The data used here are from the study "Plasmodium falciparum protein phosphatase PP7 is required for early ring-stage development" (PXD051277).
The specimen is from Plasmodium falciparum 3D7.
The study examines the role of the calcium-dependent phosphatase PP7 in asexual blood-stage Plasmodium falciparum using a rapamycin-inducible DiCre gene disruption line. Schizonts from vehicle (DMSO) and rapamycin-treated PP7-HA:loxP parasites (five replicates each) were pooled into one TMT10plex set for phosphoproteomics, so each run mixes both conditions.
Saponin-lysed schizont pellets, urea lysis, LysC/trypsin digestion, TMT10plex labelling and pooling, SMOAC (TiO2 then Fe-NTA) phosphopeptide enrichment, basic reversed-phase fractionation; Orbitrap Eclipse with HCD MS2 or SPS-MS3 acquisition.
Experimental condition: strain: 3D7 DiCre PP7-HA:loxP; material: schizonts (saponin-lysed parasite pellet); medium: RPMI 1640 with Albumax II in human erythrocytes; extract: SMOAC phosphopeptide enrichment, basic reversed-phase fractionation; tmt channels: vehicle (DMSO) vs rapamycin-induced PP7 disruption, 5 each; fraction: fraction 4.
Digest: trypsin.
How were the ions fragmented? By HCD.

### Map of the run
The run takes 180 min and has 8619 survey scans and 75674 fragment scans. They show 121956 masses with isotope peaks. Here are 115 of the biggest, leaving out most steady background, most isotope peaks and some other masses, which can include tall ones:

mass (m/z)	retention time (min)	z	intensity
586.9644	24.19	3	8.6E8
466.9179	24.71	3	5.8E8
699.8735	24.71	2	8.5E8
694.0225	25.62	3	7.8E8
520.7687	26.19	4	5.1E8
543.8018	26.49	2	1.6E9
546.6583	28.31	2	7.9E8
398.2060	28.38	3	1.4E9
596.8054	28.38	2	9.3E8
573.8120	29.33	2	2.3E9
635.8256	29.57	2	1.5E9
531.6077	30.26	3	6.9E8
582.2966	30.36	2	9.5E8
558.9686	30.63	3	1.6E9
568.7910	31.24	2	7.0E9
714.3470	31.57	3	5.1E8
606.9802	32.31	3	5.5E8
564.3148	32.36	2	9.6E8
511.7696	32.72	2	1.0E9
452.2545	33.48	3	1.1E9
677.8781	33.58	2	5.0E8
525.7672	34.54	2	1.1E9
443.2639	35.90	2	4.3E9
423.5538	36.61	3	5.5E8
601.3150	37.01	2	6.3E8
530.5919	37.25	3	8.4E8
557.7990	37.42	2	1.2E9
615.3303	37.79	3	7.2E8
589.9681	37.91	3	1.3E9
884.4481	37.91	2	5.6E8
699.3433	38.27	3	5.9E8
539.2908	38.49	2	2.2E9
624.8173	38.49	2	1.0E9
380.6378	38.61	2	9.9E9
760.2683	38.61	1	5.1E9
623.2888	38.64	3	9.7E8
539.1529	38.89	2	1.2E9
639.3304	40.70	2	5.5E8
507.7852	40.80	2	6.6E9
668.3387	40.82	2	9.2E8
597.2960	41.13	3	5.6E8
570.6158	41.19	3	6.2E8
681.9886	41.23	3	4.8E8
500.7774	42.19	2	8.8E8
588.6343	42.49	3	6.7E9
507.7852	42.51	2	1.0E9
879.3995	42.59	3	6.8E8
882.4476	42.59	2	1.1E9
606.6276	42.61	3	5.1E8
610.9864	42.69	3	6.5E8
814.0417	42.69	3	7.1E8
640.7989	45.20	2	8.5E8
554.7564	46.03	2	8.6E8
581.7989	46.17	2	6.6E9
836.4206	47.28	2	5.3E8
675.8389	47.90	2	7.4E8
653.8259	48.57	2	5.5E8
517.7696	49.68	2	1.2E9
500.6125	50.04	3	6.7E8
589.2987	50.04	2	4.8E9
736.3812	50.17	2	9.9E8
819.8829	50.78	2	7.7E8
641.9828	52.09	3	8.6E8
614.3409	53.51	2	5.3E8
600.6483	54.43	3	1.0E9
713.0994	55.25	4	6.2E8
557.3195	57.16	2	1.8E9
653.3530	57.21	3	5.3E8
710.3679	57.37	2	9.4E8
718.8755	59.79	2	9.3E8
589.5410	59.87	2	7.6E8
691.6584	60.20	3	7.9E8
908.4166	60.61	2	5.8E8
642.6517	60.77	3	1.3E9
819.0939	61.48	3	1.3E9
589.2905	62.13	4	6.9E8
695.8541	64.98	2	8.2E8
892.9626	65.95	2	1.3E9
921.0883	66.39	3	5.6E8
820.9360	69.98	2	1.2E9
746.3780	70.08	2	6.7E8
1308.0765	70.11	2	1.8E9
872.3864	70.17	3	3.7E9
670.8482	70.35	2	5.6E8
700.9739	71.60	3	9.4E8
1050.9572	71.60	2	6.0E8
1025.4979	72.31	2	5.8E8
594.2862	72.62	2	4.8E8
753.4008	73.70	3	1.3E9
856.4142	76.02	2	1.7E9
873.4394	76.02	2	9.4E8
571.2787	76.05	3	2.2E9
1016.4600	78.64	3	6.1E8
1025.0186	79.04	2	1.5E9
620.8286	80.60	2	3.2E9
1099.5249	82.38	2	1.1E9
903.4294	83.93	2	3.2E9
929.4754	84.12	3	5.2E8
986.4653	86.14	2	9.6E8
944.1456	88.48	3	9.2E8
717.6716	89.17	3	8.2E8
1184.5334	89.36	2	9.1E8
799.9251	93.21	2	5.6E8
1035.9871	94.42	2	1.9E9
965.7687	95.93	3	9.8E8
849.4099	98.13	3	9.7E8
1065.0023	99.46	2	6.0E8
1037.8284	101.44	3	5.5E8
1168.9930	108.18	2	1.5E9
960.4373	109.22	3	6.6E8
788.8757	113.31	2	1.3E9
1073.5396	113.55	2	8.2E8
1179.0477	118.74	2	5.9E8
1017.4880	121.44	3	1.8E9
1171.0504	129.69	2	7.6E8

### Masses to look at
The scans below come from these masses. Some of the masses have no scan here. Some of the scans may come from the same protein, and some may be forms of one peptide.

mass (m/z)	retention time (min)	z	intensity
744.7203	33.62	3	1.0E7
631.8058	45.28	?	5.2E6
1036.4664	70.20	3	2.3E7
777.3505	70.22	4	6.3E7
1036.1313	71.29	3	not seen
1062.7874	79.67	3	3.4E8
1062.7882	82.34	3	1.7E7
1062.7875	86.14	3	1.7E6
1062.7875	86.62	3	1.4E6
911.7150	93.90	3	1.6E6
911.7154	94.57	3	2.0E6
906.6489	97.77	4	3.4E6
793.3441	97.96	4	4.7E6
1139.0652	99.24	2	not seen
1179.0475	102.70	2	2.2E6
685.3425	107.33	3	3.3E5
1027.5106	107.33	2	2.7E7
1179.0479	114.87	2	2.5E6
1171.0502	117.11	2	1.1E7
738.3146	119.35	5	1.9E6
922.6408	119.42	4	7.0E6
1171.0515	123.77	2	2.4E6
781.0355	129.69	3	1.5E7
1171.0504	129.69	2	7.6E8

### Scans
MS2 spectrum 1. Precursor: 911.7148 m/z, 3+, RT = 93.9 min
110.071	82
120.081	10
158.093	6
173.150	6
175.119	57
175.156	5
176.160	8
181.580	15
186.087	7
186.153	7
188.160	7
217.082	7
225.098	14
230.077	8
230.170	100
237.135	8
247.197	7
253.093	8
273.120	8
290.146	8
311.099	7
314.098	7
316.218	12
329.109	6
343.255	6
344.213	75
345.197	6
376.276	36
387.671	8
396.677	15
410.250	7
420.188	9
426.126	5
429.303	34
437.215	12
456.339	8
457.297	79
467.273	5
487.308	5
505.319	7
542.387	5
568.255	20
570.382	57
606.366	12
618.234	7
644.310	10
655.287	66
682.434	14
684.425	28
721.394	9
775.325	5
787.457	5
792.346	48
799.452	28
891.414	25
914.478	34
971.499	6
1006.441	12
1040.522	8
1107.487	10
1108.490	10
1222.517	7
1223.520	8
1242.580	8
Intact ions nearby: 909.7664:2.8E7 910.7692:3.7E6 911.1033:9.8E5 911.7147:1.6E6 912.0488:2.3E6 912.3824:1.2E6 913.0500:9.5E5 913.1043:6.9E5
Ion assignments: y1 = 175.119, y2 = 290.146, y3 = 437.215, y4 = 568.255, y5 = 655.287, y6 = 792.346, y6 2+ = 396.677, y7 = 891.414, y8 = 1006.441, y9 = 1107.487, y10 = 1222.517, b1 = 344.213, b2 = 457.297, b3 = 570.382, b4 = 684.425, b5 = 799.452, b6 = 914.478, b7 = 971.499, y1-NH3 = 158.093, y2-NH3 = 273.120, y3-NH3 = 420.188, y6-NH3 = 775.325, y6-H2O 2+ = 387.671, b8-H3PO4 = 1040.522, b10-H3PO4 = 1242.580, a1 = 316.218, a2 = 429.303, a3 = 542.387, internal DT = 217.082, internal HS = 225.098, internal ND = 230.077, internal VH = 237.135, H immonium = 110.071, F immonium = 120.081, whole tag = 230.170, y9 13C = 1108.490, y10 13C = 1223.520
Putative IDs:
1. [+229.1629]-NILNDDGS[+79.9663]SDGNDTDVHSMFDR (0.65)
2. [+229.1629]-NILNDDGSS[+79.9663]DGNDTDVHSMFDR (0.35)

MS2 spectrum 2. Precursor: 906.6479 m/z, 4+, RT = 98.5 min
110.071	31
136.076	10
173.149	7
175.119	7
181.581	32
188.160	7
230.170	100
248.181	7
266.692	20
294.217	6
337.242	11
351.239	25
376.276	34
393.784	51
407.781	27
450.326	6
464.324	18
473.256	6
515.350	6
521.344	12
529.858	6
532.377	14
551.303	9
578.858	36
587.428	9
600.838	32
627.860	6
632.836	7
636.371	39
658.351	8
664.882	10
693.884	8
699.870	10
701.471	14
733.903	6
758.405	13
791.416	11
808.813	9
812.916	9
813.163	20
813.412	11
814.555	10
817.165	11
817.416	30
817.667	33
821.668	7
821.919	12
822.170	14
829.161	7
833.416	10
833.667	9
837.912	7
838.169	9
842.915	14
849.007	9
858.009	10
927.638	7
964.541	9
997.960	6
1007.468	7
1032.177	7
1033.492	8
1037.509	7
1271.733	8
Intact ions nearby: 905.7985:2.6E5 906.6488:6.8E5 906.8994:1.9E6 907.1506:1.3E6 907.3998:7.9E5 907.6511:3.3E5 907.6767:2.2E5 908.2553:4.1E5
Ion assignments: y1 = 376.276, y2 = 532.377, y2 2+ = 266.692, y8 2+ = 632.836, b1 = 587.428, b1 2+ = 294.217, b2 = 701.471, b2 2+ = 351.239, b3 = 814.555, b3 2+ = 407.781, b4 = 927.638, b4 2+ = 464.324, b5 2+ = 521.344, b6 2+ = 578.858, b7 = 1271.733, b7 2+ = 636.371, b8 2+ = 664.882, y2-NH3 = 515.350, y6-CH4SO = 964.541, y8-CH4SO 2+ = 600.838, b7-NH3 2+ = 627.860, H immonium = 110.071, whole tag = 230.170
Putative IDs:
1. [+229.1629]-K[+229.1629]NILNDDGS[+79.9663]S[+79.9663]DGNDT[+79.9663]DVHSM[+15.9949]FDRK[+229.1629] (0.60)
2. [+229.1629]-K[+229.1629]NILNDDGSS[+79.9663]DGNDT[+79.9663]DVHS[+79.9663]M[+15.9949]FDRK[+229.1629] (0.05)

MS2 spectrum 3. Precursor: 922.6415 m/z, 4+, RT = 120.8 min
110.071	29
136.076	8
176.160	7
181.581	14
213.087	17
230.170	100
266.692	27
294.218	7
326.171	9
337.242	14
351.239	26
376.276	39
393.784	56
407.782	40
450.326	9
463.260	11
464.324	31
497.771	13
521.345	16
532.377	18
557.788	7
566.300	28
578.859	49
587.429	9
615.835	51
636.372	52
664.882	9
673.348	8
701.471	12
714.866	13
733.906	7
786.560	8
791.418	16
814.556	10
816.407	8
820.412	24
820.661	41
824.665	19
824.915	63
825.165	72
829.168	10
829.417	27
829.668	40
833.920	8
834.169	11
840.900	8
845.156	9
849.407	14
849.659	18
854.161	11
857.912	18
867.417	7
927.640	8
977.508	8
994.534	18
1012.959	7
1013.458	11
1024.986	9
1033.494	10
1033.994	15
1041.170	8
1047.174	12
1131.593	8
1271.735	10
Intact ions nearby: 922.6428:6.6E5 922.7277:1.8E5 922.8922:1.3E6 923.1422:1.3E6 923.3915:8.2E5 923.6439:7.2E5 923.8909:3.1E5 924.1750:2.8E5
Ion assignments: y1 = 376.276, y2 = 532.377, y2 2+ = 266.692, y5 2+ = 463.260, b1 = 587.429, b1 2+ = 294.218, b2 = 701.471, b2 2+ = 351.239, b3 = 814.556, b3 2+ = 407.782, b4 = 927.640, b4 2+ = 464.324, b5 2+ = 521.345, b6 2+ = 578.859, b7 = 1271.735, b7 2+ = 636.372, b8 2+ = 664.882, y6-H3PO4 = 994.534, y6-H3PO4 2+ = 497.771, y7-H3PO4 = 1131.593, y7-H3PO4 2+ = 566.300, y8-H3PO4 2+ = 615.835, y9-H3PO4 2+ = 673.348, a3 = 786.560, H immonium = 110.071, whole tag = 230.170
Putative IDs:
1. [+229.1629]-K[+229.1629]NILNDDGS[+79.9663]S[+79.9663]DGNDT[+79.9663]DVHS[+79.9663]MFDRK[+229.1629] (0.80)

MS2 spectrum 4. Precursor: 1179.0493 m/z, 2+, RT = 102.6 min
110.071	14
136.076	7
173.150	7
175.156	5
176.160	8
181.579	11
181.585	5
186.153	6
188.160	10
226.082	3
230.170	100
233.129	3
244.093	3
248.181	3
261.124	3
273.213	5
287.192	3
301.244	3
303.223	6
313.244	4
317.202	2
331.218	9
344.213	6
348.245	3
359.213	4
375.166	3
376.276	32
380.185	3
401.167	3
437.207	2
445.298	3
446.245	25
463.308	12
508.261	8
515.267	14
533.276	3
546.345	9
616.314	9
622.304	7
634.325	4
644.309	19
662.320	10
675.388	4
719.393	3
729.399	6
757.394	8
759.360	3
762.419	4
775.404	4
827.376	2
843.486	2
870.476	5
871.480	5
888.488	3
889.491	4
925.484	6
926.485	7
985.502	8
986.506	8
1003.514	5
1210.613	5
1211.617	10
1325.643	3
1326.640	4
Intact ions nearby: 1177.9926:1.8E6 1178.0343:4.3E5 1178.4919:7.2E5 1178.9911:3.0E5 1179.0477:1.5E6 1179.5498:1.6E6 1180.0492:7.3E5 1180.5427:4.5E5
Ion assignments: y1 = 376.276, y2 = 463.308, b1 = 331.218, b2 = 446.245, b3 = 533.276, b4 = 662.320, b5 = 775.404, b6 = 888.488, b7 = 1003.514, y2-H2O = 445.298, y3-CH4SO = 546.345, y4-CH4SO = 675.388, y5-CH4SO = 762.419, b3-H2O = 515.267, b4-H2O = 644.309, b5-H2O = 757.394, b6-H2O = 870.476, b7-H2O = 985.502, a1 = 303.223, a4 = 634.325, internal DGLD = 401.167, Y immonium = 136.076, whole tag = 230.170, b6-H2O 13C = 871.480, b7-H2O 13C = 986.506
Putative IDs:
1. [+229.1629]-TDSEILDGLDY[+79.9663]SEM[+15.9949]SK[+229.1629] (0.45)
2. [+229.1629]-TDSEILDGLDYS[+79.9663]EM[+15.9949]SK[+229.1629] (0.45)
3. [+229.1629]-TDSEILDGLDYSEM[+15.9949]S[+79.9663]K[+229.1629] (0.05)

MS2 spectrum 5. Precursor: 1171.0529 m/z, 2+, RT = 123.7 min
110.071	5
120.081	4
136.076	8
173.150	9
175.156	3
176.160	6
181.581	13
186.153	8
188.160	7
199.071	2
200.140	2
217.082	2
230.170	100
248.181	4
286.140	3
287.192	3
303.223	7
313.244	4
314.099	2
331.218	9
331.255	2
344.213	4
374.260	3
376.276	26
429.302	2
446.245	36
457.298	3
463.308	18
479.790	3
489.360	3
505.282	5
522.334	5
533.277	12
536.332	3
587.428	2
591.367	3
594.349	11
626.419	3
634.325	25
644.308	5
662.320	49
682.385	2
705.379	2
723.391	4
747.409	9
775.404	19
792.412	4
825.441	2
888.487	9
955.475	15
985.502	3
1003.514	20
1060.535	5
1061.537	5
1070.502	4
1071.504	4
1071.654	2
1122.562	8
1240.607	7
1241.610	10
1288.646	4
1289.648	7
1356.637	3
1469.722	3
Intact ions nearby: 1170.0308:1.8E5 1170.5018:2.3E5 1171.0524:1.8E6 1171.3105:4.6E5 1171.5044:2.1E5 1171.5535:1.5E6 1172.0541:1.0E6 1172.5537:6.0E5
Ion assignments: y1 = 376.276, y2 = 463.308, y3 = 594.349, y4 = 723.391, b1 = 331.218, b2 = 446.245, b3 = 533.277, b4 = 662.320, b5 = 775.404, b6 = 888.487, b7 = 1003.514, b8 = 1060.535, b10 = 1288.646, y4-H2O = 705.379, y5-H3PO4 = 792.412, y6-H3PO4 = 955.475, y7-H3PO4 = 1070.502, y9-H3PO4 = 1240.607, b4-H2O = 644.308, b7-H2O = 985.502, a1 = 303.223, a3 = 505.282, a4 = 634.325, a5 = 747.409, internal SE-H2O = 199.071, internal SE = 217.082, internal LDG = 286.140, Y immonium = 136.076, whole tag = 230.170, b8 13C = 1061.537, y7-H3PO4 13C = 1071.504, y9-H3PO4 13C = 1241.610
Putative IDs:
1. [+229.1629]-TDSEILDGLDYS[+79.9663]EMSK[+229.1629] (0.99)

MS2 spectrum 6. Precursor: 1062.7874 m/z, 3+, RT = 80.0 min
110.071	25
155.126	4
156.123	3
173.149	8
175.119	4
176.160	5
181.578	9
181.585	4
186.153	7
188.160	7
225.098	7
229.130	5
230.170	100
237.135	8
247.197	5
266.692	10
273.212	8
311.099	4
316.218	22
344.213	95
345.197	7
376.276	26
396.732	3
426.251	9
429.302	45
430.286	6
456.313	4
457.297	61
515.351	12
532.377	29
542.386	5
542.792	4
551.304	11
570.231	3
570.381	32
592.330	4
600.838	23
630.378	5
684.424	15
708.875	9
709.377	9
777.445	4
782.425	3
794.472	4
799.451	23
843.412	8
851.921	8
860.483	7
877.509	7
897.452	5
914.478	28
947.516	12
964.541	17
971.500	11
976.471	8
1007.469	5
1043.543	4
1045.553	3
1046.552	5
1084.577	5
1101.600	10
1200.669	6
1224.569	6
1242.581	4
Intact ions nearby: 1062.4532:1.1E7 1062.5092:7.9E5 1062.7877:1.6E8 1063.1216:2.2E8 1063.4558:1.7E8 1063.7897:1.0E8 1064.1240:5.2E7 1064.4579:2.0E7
Ion assignments: y1 = 376.276, y2 = 532.377, y2 2+ = 266.692, y4 = 794.472, b1 = 344.213, b2 = 457.297, b3 = 570.381, b4 = 684.424, b5 = 799.451, b6 = 914.478, b7 = 971.500, y2-NH3 = 515.351, y3-NH3 = 630.378, y4-NH3 = 777.445, y5-CH4SO = 877.509, y6-CH4SO = 964.541, y7-CH4SO = 1101.600, y8-CH4SO = 1200.669, b5-NH3 = 782.425, b6-NH3 = 897.452, b10-H3PO4 = 1242.581, a1 = 316.218, a2 = 429.302, a3 = 542.386, internal HS = 225.098, internal VH = 237.135, H immonium = 110.071, whole tag = 230.170
Putative IDs:
1. [+229.1629]-NILNDDGS[+79.9663]SDGNDT[+79.9663]DVHSM[+15.9949]FDRK[+229.1629] (0.25)
2. [+229.1629]-NILNDDGSS[+79.9663]DGNDT[+79.9663]DVHSM[+15.9949]FDRK[+229.1629] (0.25)
3. [+229.1629]-NILNDDGS[+79.9663]SDGNDTDVHS[+79.9663]M[+15.9949]FDRK[+229.1629] (0.15)
4. [+229.1629]-NILNDDGSS[+79.9663]DGNDTDVHS[+79.9663]M[+15.9949]FDRK[+229.1629] (0.15)

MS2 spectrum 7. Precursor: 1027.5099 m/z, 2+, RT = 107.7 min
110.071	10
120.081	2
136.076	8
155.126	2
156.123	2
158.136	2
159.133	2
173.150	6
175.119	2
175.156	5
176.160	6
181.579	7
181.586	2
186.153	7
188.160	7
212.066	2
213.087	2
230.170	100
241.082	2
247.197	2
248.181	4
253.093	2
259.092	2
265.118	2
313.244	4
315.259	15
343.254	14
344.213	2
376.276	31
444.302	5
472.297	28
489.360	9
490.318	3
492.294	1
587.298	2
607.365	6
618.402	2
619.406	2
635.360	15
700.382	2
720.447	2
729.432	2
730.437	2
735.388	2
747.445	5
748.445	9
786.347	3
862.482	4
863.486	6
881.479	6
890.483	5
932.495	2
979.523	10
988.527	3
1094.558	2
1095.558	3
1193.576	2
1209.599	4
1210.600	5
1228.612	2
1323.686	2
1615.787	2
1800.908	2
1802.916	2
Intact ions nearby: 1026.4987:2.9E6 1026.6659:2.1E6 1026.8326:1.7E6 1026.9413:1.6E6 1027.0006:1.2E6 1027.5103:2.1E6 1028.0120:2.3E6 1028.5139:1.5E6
Ion assignments: y1 = 376.276, y2 = 489.360, y3 = 618.402, y4 = 747.445, b1 = 343.254, b2 = 472.297, b3 = 635.360, b4 = 748.445, b5 = 862.482, y4-H2O = 729.432, b4-H2O = 730.437, b8-H3PO4 = 1209.599, a1 = 315.259, a2 = 444.302, a3 = 607.365, a4 = 720.447, Y immonium = 136.076, whole tag = 230.170, b8-H3PO4 13C = 1210.600
Putative IDs:
1. [+229.1629]-IEYINYS[+79.9663]DEEIK[+229.1629] (0.98)

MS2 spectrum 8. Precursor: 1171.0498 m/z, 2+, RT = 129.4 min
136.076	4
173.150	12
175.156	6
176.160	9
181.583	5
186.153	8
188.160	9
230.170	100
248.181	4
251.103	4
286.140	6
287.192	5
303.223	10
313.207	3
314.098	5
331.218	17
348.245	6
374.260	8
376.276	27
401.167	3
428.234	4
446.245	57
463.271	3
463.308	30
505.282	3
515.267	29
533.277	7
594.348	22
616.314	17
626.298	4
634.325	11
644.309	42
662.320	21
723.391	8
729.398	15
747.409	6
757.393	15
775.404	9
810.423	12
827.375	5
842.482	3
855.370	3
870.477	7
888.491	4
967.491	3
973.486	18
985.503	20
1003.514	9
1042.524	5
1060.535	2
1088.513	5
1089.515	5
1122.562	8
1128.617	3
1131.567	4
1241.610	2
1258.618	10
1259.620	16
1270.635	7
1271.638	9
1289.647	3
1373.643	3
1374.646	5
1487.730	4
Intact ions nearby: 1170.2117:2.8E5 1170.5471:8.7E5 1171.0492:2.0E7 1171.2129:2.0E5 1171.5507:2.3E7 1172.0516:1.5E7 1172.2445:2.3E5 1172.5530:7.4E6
The same precursor as scan 5, but 6 min later. A modification may sit on another residue here, which would move the fragments between the two sites. Recurring here: scan 5's b1, b2, y1, y2, y3 and y4.
Ion assignments: y1 = 376.276, y2 = 463.308, y3 = 594.348, y4 = 723.391, y5 = 810.423, y6 = 973.486, y7 = 1088.513, y9 = 1258.618, y10 = 1373.643, b1 = 331.218, b2 = 446.245, b5 = 855.370, b2-H2O = 428.234, b3-H3PO4 = 515.267, b4-H3PO4 = 644.309, b5-H3PO4 = 757.393, b6-H3PO4 = 870.477, b7-H3PO4 = 985.503, b8-H3PO4 = 1042.524, b10-H3PO4 = 1270.635, a1 = 303.223, a5 = 827.375, internal YS = 251.103, internal LDG = 286.140, internal DGLD = 401.167, Y immonium = 136.076, whole tag = 230.170, y7 13C = 1089.515, b10-H3PO4 13C = 1271.638, y10 13C = 1374.646
Putative IDs:
1. [+229.1629]-TDS[+79.9663]EILDGLDYSEMSK[+229.1629] (0.99)

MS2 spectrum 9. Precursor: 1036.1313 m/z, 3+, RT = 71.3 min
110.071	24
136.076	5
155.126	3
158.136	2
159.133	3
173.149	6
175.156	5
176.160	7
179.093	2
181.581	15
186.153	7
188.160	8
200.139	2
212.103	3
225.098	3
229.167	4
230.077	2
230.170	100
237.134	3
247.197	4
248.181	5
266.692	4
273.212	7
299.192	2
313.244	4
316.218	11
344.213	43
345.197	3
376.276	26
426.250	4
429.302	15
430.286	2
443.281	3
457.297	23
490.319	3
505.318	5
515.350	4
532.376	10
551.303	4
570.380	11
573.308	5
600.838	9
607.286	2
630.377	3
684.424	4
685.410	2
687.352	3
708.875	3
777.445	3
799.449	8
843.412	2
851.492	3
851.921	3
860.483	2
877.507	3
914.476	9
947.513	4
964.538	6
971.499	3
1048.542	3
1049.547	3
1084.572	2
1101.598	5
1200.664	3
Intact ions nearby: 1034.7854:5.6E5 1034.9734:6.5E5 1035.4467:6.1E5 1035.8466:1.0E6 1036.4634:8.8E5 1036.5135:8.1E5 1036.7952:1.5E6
Ion assignments: y1 = 376.276, y2 = 532.376, y2 2+ = 266.692, b1 = 344.213, b2 = 457.297, b3 = 570.380, b4 = 684.424, b5 = 799.449, b6 = 914.476, b7 = 971.499, y2-NH3 = 515.350, y3-NH3 = 630.377, y4-NH3 = 777.445, y5-CH4SO = 877.507, y6-CH4SO = 964.538, y7-CH4SO = 1101.598, y8-CH4SO = 1200.664, a1 = 316.218, a2 = 429.302, internal HS = 225.098, internal ND = 230.077, internal VH = 237.134, H immonium = 110.071, whole tag = 230.170
Putative IDs:
1. [+229.1629]-NILNDDGSS[+79.9663]DGNDTDVHSM[+15.9949]FDRK[+229.1629] (0.35)
2. [+229.1629]-NILNDDGS[+79.9663]SDGNDTDVHSM[+15.9949]FDRK[+229.1629] (0.30)
3. [+229.1629]-NILNDDGSSDGNDTDVHS[+79.9663]M[+15.9949]FDRK[+229.1629] (0.10)
4. [+229.1629]-NILNDDGSSDGNDT[+79.9663]DVHSM[+15.9949]FDRK[+229.1629] (0.10)

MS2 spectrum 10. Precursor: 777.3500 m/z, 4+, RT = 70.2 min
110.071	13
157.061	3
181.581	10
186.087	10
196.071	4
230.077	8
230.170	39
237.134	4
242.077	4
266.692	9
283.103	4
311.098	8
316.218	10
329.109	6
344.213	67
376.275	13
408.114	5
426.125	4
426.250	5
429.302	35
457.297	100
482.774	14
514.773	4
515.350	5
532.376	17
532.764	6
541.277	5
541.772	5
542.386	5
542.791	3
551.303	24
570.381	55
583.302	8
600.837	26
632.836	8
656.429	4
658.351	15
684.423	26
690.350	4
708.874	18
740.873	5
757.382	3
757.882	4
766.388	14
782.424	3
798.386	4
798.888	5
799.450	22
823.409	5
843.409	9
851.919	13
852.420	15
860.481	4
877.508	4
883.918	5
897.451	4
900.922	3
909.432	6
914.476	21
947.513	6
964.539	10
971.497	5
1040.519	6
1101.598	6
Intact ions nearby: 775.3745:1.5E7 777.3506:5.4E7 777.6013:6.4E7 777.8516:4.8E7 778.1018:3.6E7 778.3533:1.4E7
Ion assignments: y1 = 376.275, y2 = 532.376, y2 2+ = 266.692, y6 2+ = 514.773, y7 2+ = 583.302, y8 2+ = 632.836, y9 2+ = 690.350, y10 2+ = 740.873, y11 2+ = 798.386, y13 2+ = 883.918, b1 = 344.213, b2 = 457.297, b3 = 570.381, b4 = 684.423, b5 = 799.450, b6 = 914.476, b7 = 971.497, y2-NH3 = 515.350, y5-CH4SO = 877.508, y6-CH4SO = 964.539, y6-CH4SO 2+ = 482.774, y7-CH4SO = 1101.598, y7-CH4SO 2+ = 551.303, y8-CH4SO 2+ = 600.837, y9-CH4SO 2+ = 658.351, y10-CH4SO 2+ = 708.874, y11-CH4SO 2+ = 766.388, y13-CH4SO 2+ = 851.919, b5-NH3 = 782.424, b6-NH3 = 897.451, b8-H3PO4 = 1040.519, a1 = 316.218, a2 = 429.302, a3 = 542.386, a4 = 656.429, internal ND = 230.077, internal VH = 237.134, H immonium = 110.071, whole tag = 230.170, y11 2+ 13C = 798.888, y13-CH4SO 2+ 13C = 852.420
Putative IDs:
1. [+229.1629]-NILNDDGS[+79.9663]SDGNDTDVHSM[+15.9949]FDRK[+229.1629] (0.75)
2. [+229.1629]-NILNDDGSS[+79.9663]DGNDTDVHSM[+15.9949]FDRK[+229.1629] (0.20)

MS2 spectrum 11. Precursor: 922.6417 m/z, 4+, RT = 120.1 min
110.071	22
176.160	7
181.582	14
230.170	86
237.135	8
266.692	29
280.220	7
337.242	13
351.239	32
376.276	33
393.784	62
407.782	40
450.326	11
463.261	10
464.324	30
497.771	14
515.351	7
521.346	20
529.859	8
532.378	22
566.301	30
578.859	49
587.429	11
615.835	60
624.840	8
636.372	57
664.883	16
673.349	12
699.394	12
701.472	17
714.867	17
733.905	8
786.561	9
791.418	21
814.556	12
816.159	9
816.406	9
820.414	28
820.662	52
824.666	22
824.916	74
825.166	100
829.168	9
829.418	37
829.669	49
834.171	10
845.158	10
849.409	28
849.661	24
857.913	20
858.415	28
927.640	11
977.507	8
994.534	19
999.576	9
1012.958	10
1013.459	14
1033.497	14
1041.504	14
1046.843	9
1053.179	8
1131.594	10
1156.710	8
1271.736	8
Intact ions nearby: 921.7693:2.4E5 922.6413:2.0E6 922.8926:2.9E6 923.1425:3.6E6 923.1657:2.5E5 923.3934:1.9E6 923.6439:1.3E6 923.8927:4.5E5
Ion assignments: y1 = 376.276, y2 = 532.378, y2 2+ = 266.692, y5 2+ = 463.261, b1 = 587.429, b2 = 701.472, b2 2+ = 351.239, b3 = 814.556, b3 2+ = 407.782, b4 = 927.640, b4 2+ = 464.324, b5 2+ = 521.346, b6 = 1156.710, b6 2+ = 578.859, b7 = 1271.736, b7 2+ = 636.372, b8 2+ = 664.883, y2-NH3 = 515.351, y6-H3PO4 = 994.534, y6-H3PO4 2+ = 497.771, y7-H3PO4 = 1131.594, y7-H3PO4 2+ = 566.301, y8-H3PO4 2+ = 615.835, y9-H3PO4 2+ = 673.349, b9-H3PO4 2+ = 699.394, a3 = 786.561, internal VH = 237.135, H immonium = 110.071, whole tag = 230.170
Putative IDs:
1. [+229.1629]-K[+229.1629]NILNDDGS[+79.9663]S[+79.9663]DGNDT[+79.9663]DVHS[+79.9663]MFDRK[+229.1629] (0.95)

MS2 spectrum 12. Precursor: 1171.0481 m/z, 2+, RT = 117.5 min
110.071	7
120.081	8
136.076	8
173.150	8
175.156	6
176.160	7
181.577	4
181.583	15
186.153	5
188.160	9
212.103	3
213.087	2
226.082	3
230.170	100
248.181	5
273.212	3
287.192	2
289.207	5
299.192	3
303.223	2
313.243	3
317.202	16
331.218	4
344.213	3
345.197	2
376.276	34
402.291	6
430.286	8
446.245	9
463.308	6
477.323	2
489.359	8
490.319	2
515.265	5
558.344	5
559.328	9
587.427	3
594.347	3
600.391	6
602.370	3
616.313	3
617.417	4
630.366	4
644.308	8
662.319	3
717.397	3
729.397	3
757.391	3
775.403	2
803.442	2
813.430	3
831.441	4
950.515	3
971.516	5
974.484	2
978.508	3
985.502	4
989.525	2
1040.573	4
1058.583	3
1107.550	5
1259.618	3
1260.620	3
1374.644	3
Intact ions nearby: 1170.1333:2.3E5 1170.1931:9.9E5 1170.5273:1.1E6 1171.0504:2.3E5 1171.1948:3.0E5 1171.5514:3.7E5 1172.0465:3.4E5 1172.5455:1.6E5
Same precursor as scan 8, but 12 min earlier. A modification may sit on another residue here, which would move the fragments between the two sites. The peaks in common include that scan's b1, b2, y1, y2 and y3.
Ion assignments: y1 = 376.276, y2 = 463.308, y3 = 594.347, b1 = 331.218, b2 = 446.245, b4 = 662.319, b5 = 775.403, b3-H2O = 515.265, b4-H2O = 644.308, b5-H2O = 757.391, b7-H2O = 985.502, a1 = 303.223, Y immonium = 136.076, whole tag = 230.170
Putative IDs:
1. [+229.1629]-TDSEILDGLDY[+79.9663]SEMSK[+229.1629] (0.50)
2. [+229.1629]-TDSEILDGLDYS[+79.9663]EMSK[+229.1629] (0.25)
3. [+229.1629]-TDS[+79.9663]EILDGLDYSEMSK[+229.1629] (0.10)

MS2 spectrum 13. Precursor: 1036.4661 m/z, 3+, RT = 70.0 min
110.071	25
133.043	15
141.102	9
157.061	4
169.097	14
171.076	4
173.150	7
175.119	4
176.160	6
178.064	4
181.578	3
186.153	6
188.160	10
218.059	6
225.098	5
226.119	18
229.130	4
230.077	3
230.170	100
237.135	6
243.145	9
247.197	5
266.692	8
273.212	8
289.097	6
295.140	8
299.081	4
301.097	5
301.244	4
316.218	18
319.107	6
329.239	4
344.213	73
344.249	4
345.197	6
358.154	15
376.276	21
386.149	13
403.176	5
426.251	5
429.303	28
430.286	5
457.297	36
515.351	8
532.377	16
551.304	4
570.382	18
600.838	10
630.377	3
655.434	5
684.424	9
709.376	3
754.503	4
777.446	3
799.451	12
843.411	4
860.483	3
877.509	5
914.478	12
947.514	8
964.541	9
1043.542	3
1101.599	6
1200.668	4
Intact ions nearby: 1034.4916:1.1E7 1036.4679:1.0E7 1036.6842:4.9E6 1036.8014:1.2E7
Ion assignments: y1 = 376.276, y2 = 532.377, y2 2+ = 266.692, b1 = 344.213, b2 = 457.297, b3 = 570.382, b4 = 684.424, b5 = 799.451, b6 = 914.478, y2-NH3 = 515.351, y3-NH3 = 630.377, y4-NH3 = 777.446, y5-CH4SO = 877.509, y6-CH4SO = 964.541, y7-CH4SO = 1101.599, y8-CH4SO = 1200.668, a1 = 316.218, a2 = 429.303, internal HS = 225.098, internal ND = 230.077, internal VH = 237.135, H immonium = 110.071, whole tag = 230.170
Putative IDs:
1. [+229.1629]-NILNDDGSS[+79.9663]DGNDTDVHSM[+15.9949]FDRK[+229.1629] as its M+1 isotope (0.35)
2. [+229.1629]-NILNDDGS[+79.9663]SDGNDTDVHSM[+15.9949]FDRK[+229.1629] as its M+1 isotope (0.30)
3. [+229.1629]-NILNDDGSSDGNDTDVHS[+79.9663]M[+15.9949]FDRK[+229.1629] as its M+1 isotope (0.15)
4. [+229.1629]-NILNDDGSSDGNDT[+79.9663]DVHSM[+15.9949]FDRK[+229.1629] as its M+1 isotope (0.10)

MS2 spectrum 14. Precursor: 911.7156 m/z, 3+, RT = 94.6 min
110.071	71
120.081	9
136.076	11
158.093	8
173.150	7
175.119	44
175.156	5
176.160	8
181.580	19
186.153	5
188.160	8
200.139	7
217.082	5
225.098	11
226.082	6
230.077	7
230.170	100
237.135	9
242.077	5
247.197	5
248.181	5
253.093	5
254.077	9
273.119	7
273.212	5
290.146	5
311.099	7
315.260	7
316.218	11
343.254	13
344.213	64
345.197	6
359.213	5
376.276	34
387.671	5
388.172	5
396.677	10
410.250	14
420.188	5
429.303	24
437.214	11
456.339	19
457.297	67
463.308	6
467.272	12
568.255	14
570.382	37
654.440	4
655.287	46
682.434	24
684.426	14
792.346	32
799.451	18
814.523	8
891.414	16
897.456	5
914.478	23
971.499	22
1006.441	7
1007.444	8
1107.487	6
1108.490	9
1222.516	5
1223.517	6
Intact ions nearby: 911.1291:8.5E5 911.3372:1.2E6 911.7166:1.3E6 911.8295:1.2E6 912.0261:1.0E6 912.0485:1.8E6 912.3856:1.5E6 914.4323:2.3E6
Ion assignments: y1 = 175.119, y2 = 290.146, y3 = 437.214, y4 = 568.255, y5 = 655.287, y6 = 792.346, y6 2+ = 396.677, y7 = 891.414, y8 = 1006.441, y9 = 1107.487, y10 = 1222.516, b1 = 344.213, b2 = 457.297, b3 = 570.382, b4 = 684.426, b5 = 799.451, b6 = 914.478, b7 = 971.499, y1-NH3 = 158.093, y2-NH3 = 273.119, y3-NH3 = 420.188, y6-H2O 2+ = 387.671, b6-NH3 = 897.456, a1 = 316.218, a2 = 429.303, internal DT = 217.082, internal HS = 225.098, internal ND = 230.077, internal VH = 237.135, H immonium = 110.071, F immonium = 120.081, whole tag = 230.170, y8 13C = 1007.444, y10 13C = 1223.517
Putative IDs:
1. [+229.1629]-NILNDDGSS[+79.9663]DGNDTDVHSMFDR (0.55)
2. [+229.1629]-NILNDDGS[+79.9663]SDGNDTDVHSMFDR (0.40)

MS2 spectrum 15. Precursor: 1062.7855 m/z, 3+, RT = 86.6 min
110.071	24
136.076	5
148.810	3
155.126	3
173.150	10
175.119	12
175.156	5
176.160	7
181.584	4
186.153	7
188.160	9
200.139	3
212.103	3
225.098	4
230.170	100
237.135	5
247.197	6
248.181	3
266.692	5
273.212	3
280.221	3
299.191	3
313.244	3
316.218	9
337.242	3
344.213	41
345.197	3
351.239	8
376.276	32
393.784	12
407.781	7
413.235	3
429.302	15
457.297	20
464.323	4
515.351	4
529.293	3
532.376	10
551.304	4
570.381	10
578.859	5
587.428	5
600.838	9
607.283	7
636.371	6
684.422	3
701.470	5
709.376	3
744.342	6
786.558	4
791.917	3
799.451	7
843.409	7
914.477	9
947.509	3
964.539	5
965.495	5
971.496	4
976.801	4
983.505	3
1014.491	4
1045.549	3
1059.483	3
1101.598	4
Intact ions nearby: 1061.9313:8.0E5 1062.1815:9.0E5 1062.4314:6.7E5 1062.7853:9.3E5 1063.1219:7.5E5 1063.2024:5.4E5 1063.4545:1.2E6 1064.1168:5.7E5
Ion assignments: y1 = 175.119, b1 = 587.428, b2 = 701.470, b2 2+ = 351.239, b3 2+ = 407.781, b4 2+ = 464.323, b6 2+ = 578.859, b7 2+ = 636.371, a3 = 786.558, H immonium = 110.071, whole tag = 230.170
Putative IDs:
1. [+229.1629]-K[+229.1629]NILNDDGSSDGNDT[+79.9663]DVHS[+79.9663]M[+15.9949]FDR (0.15)
2. [+229.1629]-K[+229.1629]NILNDDGSS[+79.9663]DGNDT[+79.9663]DVHSM[+15.9949]FDR (0.10)
3. [+229.1629]-K[+229.1629]NILNDDGS[+79.9663]S[+79.9663]DGNDTDVHSM[+15.9949]FDR (0.10)
4. [+229.1629]-K[+229.1629]NILNDDGSS[+79.9663]DGNDTDVHS[+79.9663]M[+15.9949]FDR (0.05)

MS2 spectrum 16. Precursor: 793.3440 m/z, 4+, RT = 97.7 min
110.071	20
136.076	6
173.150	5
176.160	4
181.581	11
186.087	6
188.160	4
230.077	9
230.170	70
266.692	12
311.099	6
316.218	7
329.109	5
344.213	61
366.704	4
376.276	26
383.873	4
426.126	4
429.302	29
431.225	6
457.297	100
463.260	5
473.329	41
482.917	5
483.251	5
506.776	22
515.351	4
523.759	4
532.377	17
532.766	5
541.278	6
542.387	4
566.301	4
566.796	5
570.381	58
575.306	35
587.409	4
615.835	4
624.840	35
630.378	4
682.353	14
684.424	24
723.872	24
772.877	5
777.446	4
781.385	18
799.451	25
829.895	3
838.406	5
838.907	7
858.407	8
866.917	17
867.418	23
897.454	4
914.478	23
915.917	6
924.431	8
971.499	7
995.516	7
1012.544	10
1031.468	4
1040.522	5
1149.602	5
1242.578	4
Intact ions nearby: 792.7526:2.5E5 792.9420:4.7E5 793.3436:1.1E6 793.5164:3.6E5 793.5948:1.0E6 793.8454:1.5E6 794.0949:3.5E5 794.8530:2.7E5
Against scan 11, this peptide measures about 517.19 Da lighter. The peaks in common include scan 11's y1, y2, y2 2+ and y5 2+.
Ion assignments: y1 = 376.276, y2 = 532.377, y2 2+ = 266.692, y5 2+ = 463.260, y6 = 1012.544, y6 2+ = 506.776, y7 = 1149.602, y7 2+ = 575.306, y7 3+ = 383.873, y8 2+ = 624.840, y9 2+ = 682.353, b1 = 344.213, b2 = 457.297, b3 = 570.381, b4 = 684.424, b5 = 799.451, b6 = 914.478, b7 = 971.499, y2-NH3 = 515.351, y3-NH3 = 630.378, y4-NH3 = 777.446, y6-NH3 = 995.516, y7-H2O 2+ = 566.301, y7-NH3 2+ = 566.796, y8-H2O 2+ = 615.835, y10-H3PO4 2+ = 723.872, y11-H3PO4 2+ = 781.385, y12-H3PO4 2+ = 838.406, y13-H3PO4 2+ = 866.917, y14-H3PO4 2+ = 924.431, b6-NH3 = 897.454, b8-H3PO4 = 1040.522, b10-H3PO4 = 1242.578, a1 = 316.218, a2 = 429.302, a3 = 542.387, internal ND = 230.077, H immonium = 110.071, whole tag = 230.170, y12-H3PO4 2+ 13C = 838.907, y13-H3PO4 2+ 13C = 867.418
Putative IDs:
1. [+229.1629]-NILNDDGS[+79.9663]SDGNDT[+79.9663]DVHSMFDRK[+229.1629] (0.70)
2. [+229.1629]-NILNDDGSS[+79.9663]DGNDT[+79.9663]DVHSMFDRK[+229.1629] (0.25)

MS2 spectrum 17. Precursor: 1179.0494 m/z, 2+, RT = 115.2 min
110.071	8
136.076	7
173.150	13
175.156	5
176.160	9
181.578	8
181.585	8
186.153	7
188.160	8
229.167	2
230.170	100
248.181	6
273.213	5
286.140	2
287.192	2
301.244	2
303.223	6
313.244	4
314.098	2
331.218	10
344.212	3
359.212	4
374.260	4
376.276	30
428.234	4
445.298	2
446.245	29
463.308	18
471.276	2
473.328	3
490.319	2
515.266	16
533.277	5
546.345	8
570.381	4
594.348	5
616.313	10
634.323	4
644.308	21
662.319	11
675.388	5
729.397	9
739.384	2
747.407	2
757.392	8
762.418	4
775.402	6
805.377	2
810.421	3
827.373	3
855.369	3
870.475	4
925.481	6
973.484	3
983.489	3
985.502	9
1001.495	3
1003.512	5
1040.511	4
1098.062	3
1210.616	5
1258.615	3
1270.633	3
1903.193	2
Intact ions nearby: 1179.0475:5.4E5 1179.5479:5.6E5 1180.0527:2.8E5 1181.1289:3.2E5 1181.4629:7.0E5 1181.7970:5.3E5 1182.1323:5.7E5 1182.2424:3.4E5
Relative to scan 5, this peptide measures about 15.99 Da heavier. The peaks in common include scan 5's b1, b2, b3, b4, b5, b7, y1 and y2. Shifted by that mass: scan 5's y4 to 739.384.
Ion assignments: y1 = 376.276, y2 = 463.308, y4 = 739.384, b1 = 331.218, b2 = 446.245, b3 = 533.277, b4 = 662.319, b5 = 775.402, b7 = 1003.512, y2-H2O = 445.298, y3-CH4SO = 546.345, y4-CH4SO = 675.388, b2-H2O = 428.234, b3-H2O = 515.266, b4-H2O = 644.308, b5-H2O = 757.392, b6-H2O = 870.475, b7-H2O = 985.502, b10-H2O = 1270.633, a1 = 303.223, a4 = 634.323, a5 = 747.407, internal LDG = 286.140, Y immonium = 136.076, whole tag = 230.170
Putative IDs:
1. [+229.1629]-TDSEILDGLDYS[+79.9663]EM[+15.9949]SK[+229.1629] (0.50)
2. [+229.1629]-TDSEILDGLDY[+79.9663]SEM[+15.9949]SK[+229.1629] (0.45)

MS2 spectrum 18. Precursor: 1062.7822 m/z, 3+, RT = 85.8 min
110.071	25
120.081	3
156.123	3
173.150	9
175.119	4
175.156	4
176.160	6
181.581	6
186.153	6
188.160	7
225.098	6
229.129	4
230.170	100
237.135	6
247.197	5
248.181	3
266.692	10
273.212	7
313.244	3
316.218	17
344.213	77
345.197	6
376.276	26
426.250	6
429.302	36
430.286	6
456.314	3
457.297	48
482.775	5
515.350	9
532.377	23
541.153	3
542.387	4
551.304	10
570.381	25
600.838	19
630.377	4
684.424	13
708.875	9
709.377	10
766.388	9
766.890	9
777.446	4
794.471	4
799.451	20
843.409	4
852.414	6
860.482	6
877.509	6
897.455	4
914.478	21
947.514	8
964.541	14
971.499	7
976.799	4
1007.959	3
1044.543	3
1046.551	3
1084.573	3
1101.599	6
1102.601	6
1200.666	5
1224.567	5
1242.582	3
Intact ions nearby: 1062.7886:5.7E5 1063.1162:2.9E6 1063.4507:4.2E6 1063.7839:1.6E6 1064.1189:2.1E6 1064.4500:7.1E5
Ion assignments: y1 = 376.276, y2 = 532.377, y2 2+ = 266.692, y4 = 794.471, b1 = 344.213, b2 = 457.297, b3 = 570.381, b4 = 684.424, b5 = 799.451, b6 = 914.478, b7 = 971.499, y2-NH3 = 515.350, y3-NH3 = 630.377, y4-NH3 = 777.446, y5-CH4SO = 877.509, y6-CH4SO = 964.541, y7-CH4SO = 1101.599, y8-CH4SO = 1200.666, b6-NH3 = 897.455, b10-H3PO4 = 1242.582, a1 = 316.218, a2 = 429.302, a3 = 542.387, internal HS = 225.098, internal VH = 237.135, H immonium = 110.071, F immonium = 120.081, whole tag = 230.170, y7-CH4SO 13C = 1102.601
Putative IDs:
1. [+229.1629]-NILNDDGS[+79.9663]SDGNDT[+79.9663]DVHSM[+15.9949]FDRK[+229.1629] (0.25)
2. [+229.1629]-NILNDDGSS[+79.9663]DGNDT[+79.9663]DVHSM[+15.9949]FDRK[+229.1629] (0.20)
3. [+229.1629]-NILNDDGS[+79.9663]SDGNDTDVHS[+79.9663]M[+15.9949]FDRK[+229.1629] (0.15)
4. [+229.1629]-NILNDDGSS[+79.9663]DGNDTDVHS[+79.9663]M[+15.9949]FDRK[+229.1629] (0.15)

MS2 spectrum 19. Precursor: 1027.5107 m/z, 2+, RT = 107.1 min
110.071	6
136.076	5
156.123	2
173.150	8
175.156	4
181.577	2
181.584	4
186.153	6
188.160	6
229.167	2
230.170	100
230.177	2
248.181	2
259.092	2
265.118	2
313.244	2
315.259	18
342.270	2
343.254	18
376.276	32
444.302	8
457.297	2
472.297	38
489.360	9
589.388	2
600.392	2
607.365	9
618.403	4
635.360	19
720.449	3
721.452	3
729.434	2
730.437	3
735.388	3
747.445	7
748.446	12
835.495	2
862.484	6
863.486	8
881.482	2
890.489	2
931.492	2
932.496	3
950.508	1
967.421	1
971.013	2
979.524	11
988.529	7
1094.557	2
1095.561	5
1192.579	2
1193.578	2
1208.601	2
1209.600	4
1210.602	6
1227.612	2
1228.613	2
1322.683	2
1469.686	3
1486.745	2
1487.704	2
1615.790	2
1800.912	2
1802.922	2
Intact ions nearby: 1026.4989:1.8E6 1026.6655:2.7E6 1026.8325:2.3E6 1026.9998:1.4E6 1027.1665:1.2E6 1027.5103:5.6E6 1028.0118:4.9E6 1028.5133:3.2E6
Same precursor as scan 7. Shared peaks include scan 7's b2, b3, b4, b5, y1, y2, y3 and y4.
Ion assignments: y1 = 376.276, y2 = 489.360, y3 = 618.403, y4 = 747.445, b1 = 343.254, b2 = 472.297, b3 = 635.360, b4 = 748.446, b5 = 862.484, y3-H2O = 600.392, y4-H2O = 729.434, y6-H3PO4 = 931.492, y8-H3PO4 = 1208.601, b4-H2O = 730.437, b8-H3PO4 = 1209.600, a1 = 315.259, a2 = 444.302, a3 = 607.365, a4 = 720.449, internal EE = 259.092, Y immonium = 136.076, whole tag = 230.170, b8-H3PO4 13C = 1210.602
Putative IDs:
1. [+229.1629]-IEYINYS[+79.9663]DEEIK[+229.1629] (0.99)

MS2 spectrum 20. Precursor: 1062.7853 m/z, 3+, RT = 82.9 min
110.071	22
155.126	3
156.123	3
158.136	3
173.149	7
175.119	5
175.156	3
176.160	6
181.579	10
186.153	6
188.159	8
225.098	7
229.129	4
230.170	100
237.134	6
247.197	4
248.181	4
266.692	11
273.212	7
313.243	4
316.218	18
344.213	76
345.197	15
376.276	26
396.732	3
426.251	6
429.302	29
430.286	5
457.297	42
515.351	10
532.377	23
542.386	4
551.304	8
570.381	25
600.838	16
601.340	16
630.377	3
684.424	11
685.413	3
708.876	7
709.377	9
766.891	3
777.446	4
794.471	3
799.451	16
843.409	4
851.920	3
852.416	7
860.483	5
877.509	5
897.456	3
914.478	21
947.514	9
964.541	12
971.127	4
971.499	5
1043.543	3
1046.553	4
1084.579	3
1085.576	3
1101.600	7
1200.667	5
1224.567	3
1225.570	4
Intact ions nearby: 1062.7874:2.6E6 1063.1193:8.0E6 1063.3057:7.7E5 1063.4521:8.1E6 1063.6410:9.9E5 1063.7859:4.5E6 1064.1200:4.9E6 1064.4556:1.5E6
Ion assignments: y1 = 376.276, y2 = 532.377, y2 2+ = 266.692, y4 = 794.471, b1 = 344.213, b2 = 457.297, b3 = 570.381, b4 = 684.424, b5 = 799.451, b6 = 914.478, b7 = 971.499, y2-NH3 = 515.351, y3-NH3 = 630.377, y4-NH3 = 777.446, y5-CH4SO = 877.509, y6-CH4SO = 964.541, y7-CH4SO = 1101.600, y8-CH4SO = 1200.667, b6-NH3 = 897.456, a1 = 316.218, a2 = 429.302, a3 = 542.386, internal HS = 225.098, internal VH = 237.134, H immonium = 110.071, whole tag = 230.170
Putative IDs:
1. [+229.1629]-NILNDDGS[+79.9663]S[+79.9663]DGNDTDVHSM[+15.9949]FDRK[+229.1629] (0.40)
2. [+229.1629]-NILNDDGSS[+79.9663]DGNDT[+79.9663]DVHSM[+15.9949]FDRK[+229.1629] (0.15)
3. [+229.1629]-NILNDDGS[+79.9663]SDGNDT[+79.9663]DVHSM[+15.9949]FDRK[+229.1629] (0.10)
4. [+229.1629]-NILNDDGSS[+79.9663]DGNDTDVHS[+79.9663]M[+15.9949]FDRK[+229.1629] (0.10)

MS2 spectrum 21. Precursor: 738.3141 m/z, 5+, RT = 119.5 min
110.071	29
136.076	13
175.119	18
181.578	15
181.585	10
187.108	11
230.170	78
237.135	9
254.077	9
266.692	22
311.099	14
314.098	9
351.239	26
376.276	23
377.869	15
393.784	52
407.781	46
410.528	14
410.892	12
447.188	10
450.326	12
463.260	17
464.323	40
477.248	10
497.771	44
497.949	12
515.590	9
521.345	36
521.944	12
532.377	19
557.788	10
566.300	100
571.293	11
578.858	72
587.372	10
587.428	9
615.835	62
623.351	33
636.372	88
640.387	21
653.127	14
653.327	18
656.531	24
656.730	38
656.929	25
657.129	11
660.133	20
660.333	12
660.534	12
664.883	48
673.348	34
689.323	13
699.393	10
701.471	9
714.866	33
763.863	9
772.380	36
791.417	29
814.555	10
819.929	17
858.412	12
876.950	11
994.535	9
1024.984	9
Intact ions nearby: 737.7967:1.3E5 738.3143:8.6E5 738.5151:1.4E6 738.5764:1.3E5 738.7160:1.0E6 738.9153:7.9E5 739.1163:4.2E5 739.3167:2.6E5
The same neutral mass as scan 11, at another charge. The peaks in common include that scan's b5 2+, b6 2+, b7 2+, b8 2+, y1, y2, y2 2+ and y5 2+.
Ion assignments: y1 = 376.276, y2 = 532.377, y2 2+ = 266.692, y5 2+ = 463.260, y7 3+ = 410.528, b1 = 587.428, b2 = 701.471, b2 2+ = 351.239, b3 = 814.555, b3 2+ = 407.781, b4 2+ = 464.323, b5 2+ = 521.345, b6 2+ = 578.858, b7 2+ = 636.372, b8 2+ = 664.883, y6-H3PO4 = 994.535, y6-H3PO4 2+ = 497.771, y7-H3PO4 2+ = 566.300, y8-H3PO4 2+ = 615.835, y9-H3PO4 2+ = 673.348, b9-H3PO4 2+ = 699.393, internal VH = 237.135, H immonium = 110.071, whole tag = 230.170
Putative IDs:
1. [+229.1629]-K[+229.1629]NILNDDGS[+79.9663]S[+79.9663]DGNDT[+79.9663]DVHS[+79.9663]MFDRK[+229.1629] (0.95)

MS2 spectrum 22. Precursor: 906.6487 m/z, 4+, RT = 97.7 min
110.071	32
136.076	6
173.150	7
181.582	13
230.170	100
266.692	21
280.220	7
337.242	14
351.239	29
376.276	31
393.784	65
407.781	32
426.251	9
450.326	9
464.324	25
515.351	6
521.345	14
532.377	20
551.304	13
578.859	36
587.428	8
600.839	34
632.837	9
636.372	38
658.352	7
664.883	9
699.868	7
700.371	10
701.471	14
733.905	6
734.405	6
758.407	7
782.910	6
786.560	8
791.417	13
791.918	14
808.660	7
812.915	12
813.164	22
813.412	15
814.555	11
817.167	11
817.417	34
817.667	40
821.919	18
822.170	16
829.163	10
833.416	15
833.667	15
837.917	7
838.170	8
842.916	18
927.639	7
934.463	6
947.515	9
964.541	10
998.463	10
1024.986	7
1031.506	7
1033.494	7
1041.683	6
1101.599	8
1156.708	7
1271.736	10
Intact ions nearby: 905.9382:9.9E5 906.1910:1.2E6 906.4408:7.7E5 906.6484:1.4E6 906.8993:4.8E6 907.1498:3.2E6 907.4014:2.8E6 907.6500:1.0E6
Compared with scan 21, the neutral mass is about 63.97 Da lighter. Recurring here: scan 21's b4 2+, b5 2+, b6 2+, b7 2+, b8 2+, y1, y2 and y2 2+.
Ion assignments: y1 = 376.276, y2 = 532.377, y2 2+ = 266.692, y8 2+ = 632.837, b1 = 587.428, b2 = 701.471, b2 2+ = 351.239, b3 = 814.555, b3 2+ = 407.781, b4 = 927.639, b4 2+ = 464.324, b5 = 1041.683, b5 2+ = 521.345, b6 = 1156.708, b6 2+ = 578.859, b7 = 1271.736, b7 2+ = 636.372, b8 2+ = 664.883, y2-NH3 = 515.351, y6-CH4SO = 964.541, y7-CH4SO = 1101.599, y8-CH4SO 2+ = 600.839, a3 = 786.560, H immonium = 110.071, whole tag = 230.170
Putative IDs:
1. [+229.1629]-K[+229.1629]NILNDDGS[+79.9663]S[+79.9663]DGNDT[+79.9663]DVHSM[+15.9949]FDRK[+229.1629] (0.65)
2. [+229.1629]-K[+229.1629]NILNDDGSS[+79.9663]DGNDT[+79.9663]DVHS[+79.9663]M[+15.9949]FDRK[+229.1629] (0.05)

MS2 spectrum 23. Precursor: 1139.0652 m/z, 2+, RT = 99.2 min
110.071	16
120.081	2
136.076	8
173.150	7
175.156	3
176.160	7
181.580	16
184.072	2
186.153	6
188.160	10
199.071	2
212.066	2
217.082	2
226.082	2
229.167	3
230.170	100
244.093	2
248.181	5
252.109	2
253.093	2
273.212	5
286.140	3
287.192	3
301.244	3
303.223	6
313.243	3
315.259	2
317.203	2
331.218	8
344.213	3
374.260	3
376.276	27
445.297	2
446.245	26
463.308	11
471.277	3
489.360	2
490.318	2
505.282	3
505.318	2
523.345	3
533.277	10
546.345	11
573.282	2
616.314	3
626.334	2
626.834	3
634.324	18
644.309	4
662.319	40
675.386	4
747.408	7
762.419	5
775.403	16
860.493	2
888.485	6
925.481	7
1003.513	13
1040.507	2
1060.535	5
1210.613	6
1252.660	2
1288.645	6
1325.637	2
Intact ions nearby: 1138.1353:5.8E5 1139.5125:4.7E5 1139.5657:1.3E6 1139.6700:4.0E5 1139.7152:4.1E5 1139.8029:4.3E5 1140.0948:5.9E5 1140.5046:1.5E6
Against scan 8, the neutral mass is about 63.97 Da lighter. Recurring here: scan 8's b1, b2, y1 and y2.
Ion assignments: y1 = 376.276, y2 = 463.308, b1 = 331.218, b2 = 446.245, b3 = 533.277, b4 = 662.319, b5 = 775.403, b6 = 888.485, b7 = 1003.513, b8 = 1060.535, b10 = 1288.645, y2-H2O = 445.297, y3-CH4SO = 546.345, y4-CH4SO = 675.386, y5-CH4SO = 762.419, y6-CH4SO = 925.481, y7-CH4SO = 1040.507, y9-CH4SO = 1210.613, y10-CH4SO = 1325.637, b4-H2O = 644.309, a1 = 303.223, a3 = 505.282, a4 = 634.324, a5 = 747.408, a6 = 860.493, internal LDG = 286.140, Y immonium = 136.076, whole tag = 230.170
Putative IDs:
1. [+229.1629]-TDSEILDGLDYSEM[+15.9949]SK[+229.1629] (0.99)

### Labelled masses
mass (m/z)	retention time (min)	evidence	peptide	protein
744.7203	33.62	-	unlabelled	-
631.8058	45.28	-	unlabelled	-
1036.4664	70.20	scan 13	[+229.1629]-NILNDDGSS[+79.9663]DGNDTDVHSM[+15.9949]FDRK[+229.1629] as its M+1 isotope (site uncertain)	cAMP-dependent protein kinase regulatory subunit (Q7KQK0)
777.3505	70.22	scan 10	[+229.1629]-NILNDDGS[+79.9663]SDGNDTDVHSM[+15.9949]FDRK[+229.1629] (site uncertain)	cAMP-dependent protein kinase regulatory subunit (Q7KQK0)
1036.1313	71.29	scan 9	[+229.1629]-NILNDDGSS[+79.9663]DGNDTDVHSM[+15.9949]FDRK[+229.1629] (site uncertain)	cAMP-dependent protein kinase regulatory subunit (Q7KQK0)
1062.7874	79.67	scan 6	[+229.1629]-NILNDDGS[+79.9663]SDGNDT[+79.9663]DVHSM[+15.9949]FDRK[+229.1629] (only a guess)	cAMP-dependent protein kinase regulatory subunit (Q7KQK0), if the peptide is right
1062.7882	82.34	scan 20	[+229.1629]-NILNDDGS[+79.9663]S[+79.9663]DGNDTDVHSM[+15.9949]FDRK[+229.1629] (only a guess)	cAMP-dependent protein kinase regulatory subunit (Q7KQK0), if the peptide is right
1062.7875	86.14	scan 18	[+229.1629]-NILNDDGS[+79.9663]SDGNDT[+79.9663]DVHSM[+15.9949]FDRK[+229.1629] (only a guess)	cAMP-dependent protein kinase regulatory subunit (Q7KQK0), if the peptide is right
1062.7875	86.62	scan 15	[+229.1629]-K[+229.1629]NILNDDGSSDGNDT[+79.9663]DVHS[+79.9663]M[+15.9949]FDR (only a guess)	cAMP-dependent protein kinase regulatory subunit (Q7KQK0), if the peptide is right
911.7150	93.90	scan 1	[+229.1629]-NILNDDGS[+79.9663]SDGNDTDVHSMFDR (site uncertain)	cAMP-dependent protein kinase regulatory subunit (Q7KQK0)
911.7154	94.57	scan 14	[+229.1629]-NILNDDGSS[+79.9663]DGNDTDVHSMFDR (site uncertain)	cAMP-dependent protein kinase regulatory subunit (Q7KQK0)
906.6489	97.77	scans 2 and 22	[+229.1629]-K[+229.1629]NILNDDGS[+79.9663]S[+79.9663]DGNDT[+79.9663]DVHSM[+15.9949]FDRK[+229.1629] (uncertain)	cAMP-dependent protein kinase regulatory subunit (Q7KQK0), if the peptide is right
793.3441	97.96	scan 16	[+229.1629]-NILNDDGS[+79.9663]SDGNDT[+79.9663]DVHSMFDRK[+229.1629] (site uncertain)	cAMP-dependent protein kinase regulatory subunit (Q7KQK0)
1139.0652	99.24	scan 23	[+229.1629]-TDSEILDGLDYSEM[+15.9949]SK[+229.1629]	cAMP-dependent protein kinase regulatory subunit (Q7KQK0)
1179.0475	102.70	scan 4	[+229.1629]-TDSEILDGLDY[+79.9663]SEM[+15.9949]SK[+229.1629] (site uncertain)	cAMP-dependent protein kinase regulatory subunit (Q7KQK0)
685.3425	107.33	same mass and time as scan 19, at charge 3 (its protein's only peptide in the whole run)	[+229.1629]-IEYINYS[+79.9663]DEEIK[+229.1629]	Cytochrome b5, putative (Q8I599) (rests on one peptide)
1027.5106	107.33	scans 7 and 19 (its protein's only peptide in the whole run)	[+229.1629]-IEYINYS[+79.9663]DEEIK[+229.1629]	Cytochrome b5, putative (Q8I599) (rests on one peptide)
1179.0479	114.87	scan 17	[+229.1629]-TDSEILDGLDYS[+79.9663]EM[+15.9949]SK[+229.1629] (site uncertain)	cAMP-dependent protein kinase regulatory subunit (Q7KQK0)
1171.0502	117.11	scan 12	[+229.1629]-TDSEILDGLDY[+79.9663]SEMSK[+229.1629] (site uncertain)	cAMP-dependent protein kinase regulatory subunit (Q7KQK0)
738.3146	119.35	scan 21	[+229.1629]-K[+229.1629]NILNDDGS[+79.9663]S[+79.9663]DGNDT[+79.9663]DVHS[+79.9663]MFDRK[+229.1629]	cAMP-dependent protein kinase regulatory subunit (Q7KQK0)
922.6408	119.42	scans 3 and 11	[+229.1629]-K[+229.1629]NILNDDGS[+79.9663]S[+79.9663]DGNDT[+79.9663]DVHS[+79.9663]MFDRK[+229.1629]	cAMP-dependent protein kinase regulatory subunit (Q7KQK0)
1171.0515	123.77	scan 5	[+229.1629]-TDSEILDGLDYS[+79.9663]EMSK[+229.1629]	cAMP-dependent protein kinase regulatory subunit (Q7KQK0)
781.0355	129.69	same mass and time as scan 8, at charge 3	[+229.1629]-TDS[+79.9663]EILDGLDYSEMSK[+229.1629]	cAMP-dependent protein kinase regulatory subunit (Q7KQK0)
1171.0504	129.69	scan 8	[+229.1629]-TDS[+79.9663]EILDGLDYSEMSK[+229.1629]	cAMP-dependent protein kinase regulatory subunit (Q7KQK0)

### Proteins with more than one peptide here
- Scans 1, 4, 5, 8, 9, 10, 11, 12, 13, 14, 16, 17, 21 and 23: 4 peptides of cAMP-dependent protein kinase regulatory subunit (PF3D7_1223100, Q7KQK0). These scans cover residues 81-96 and 105-128 of its 441 residues. Scans 2, 3, 6, 15, 18, 20 and 22 may belong here too.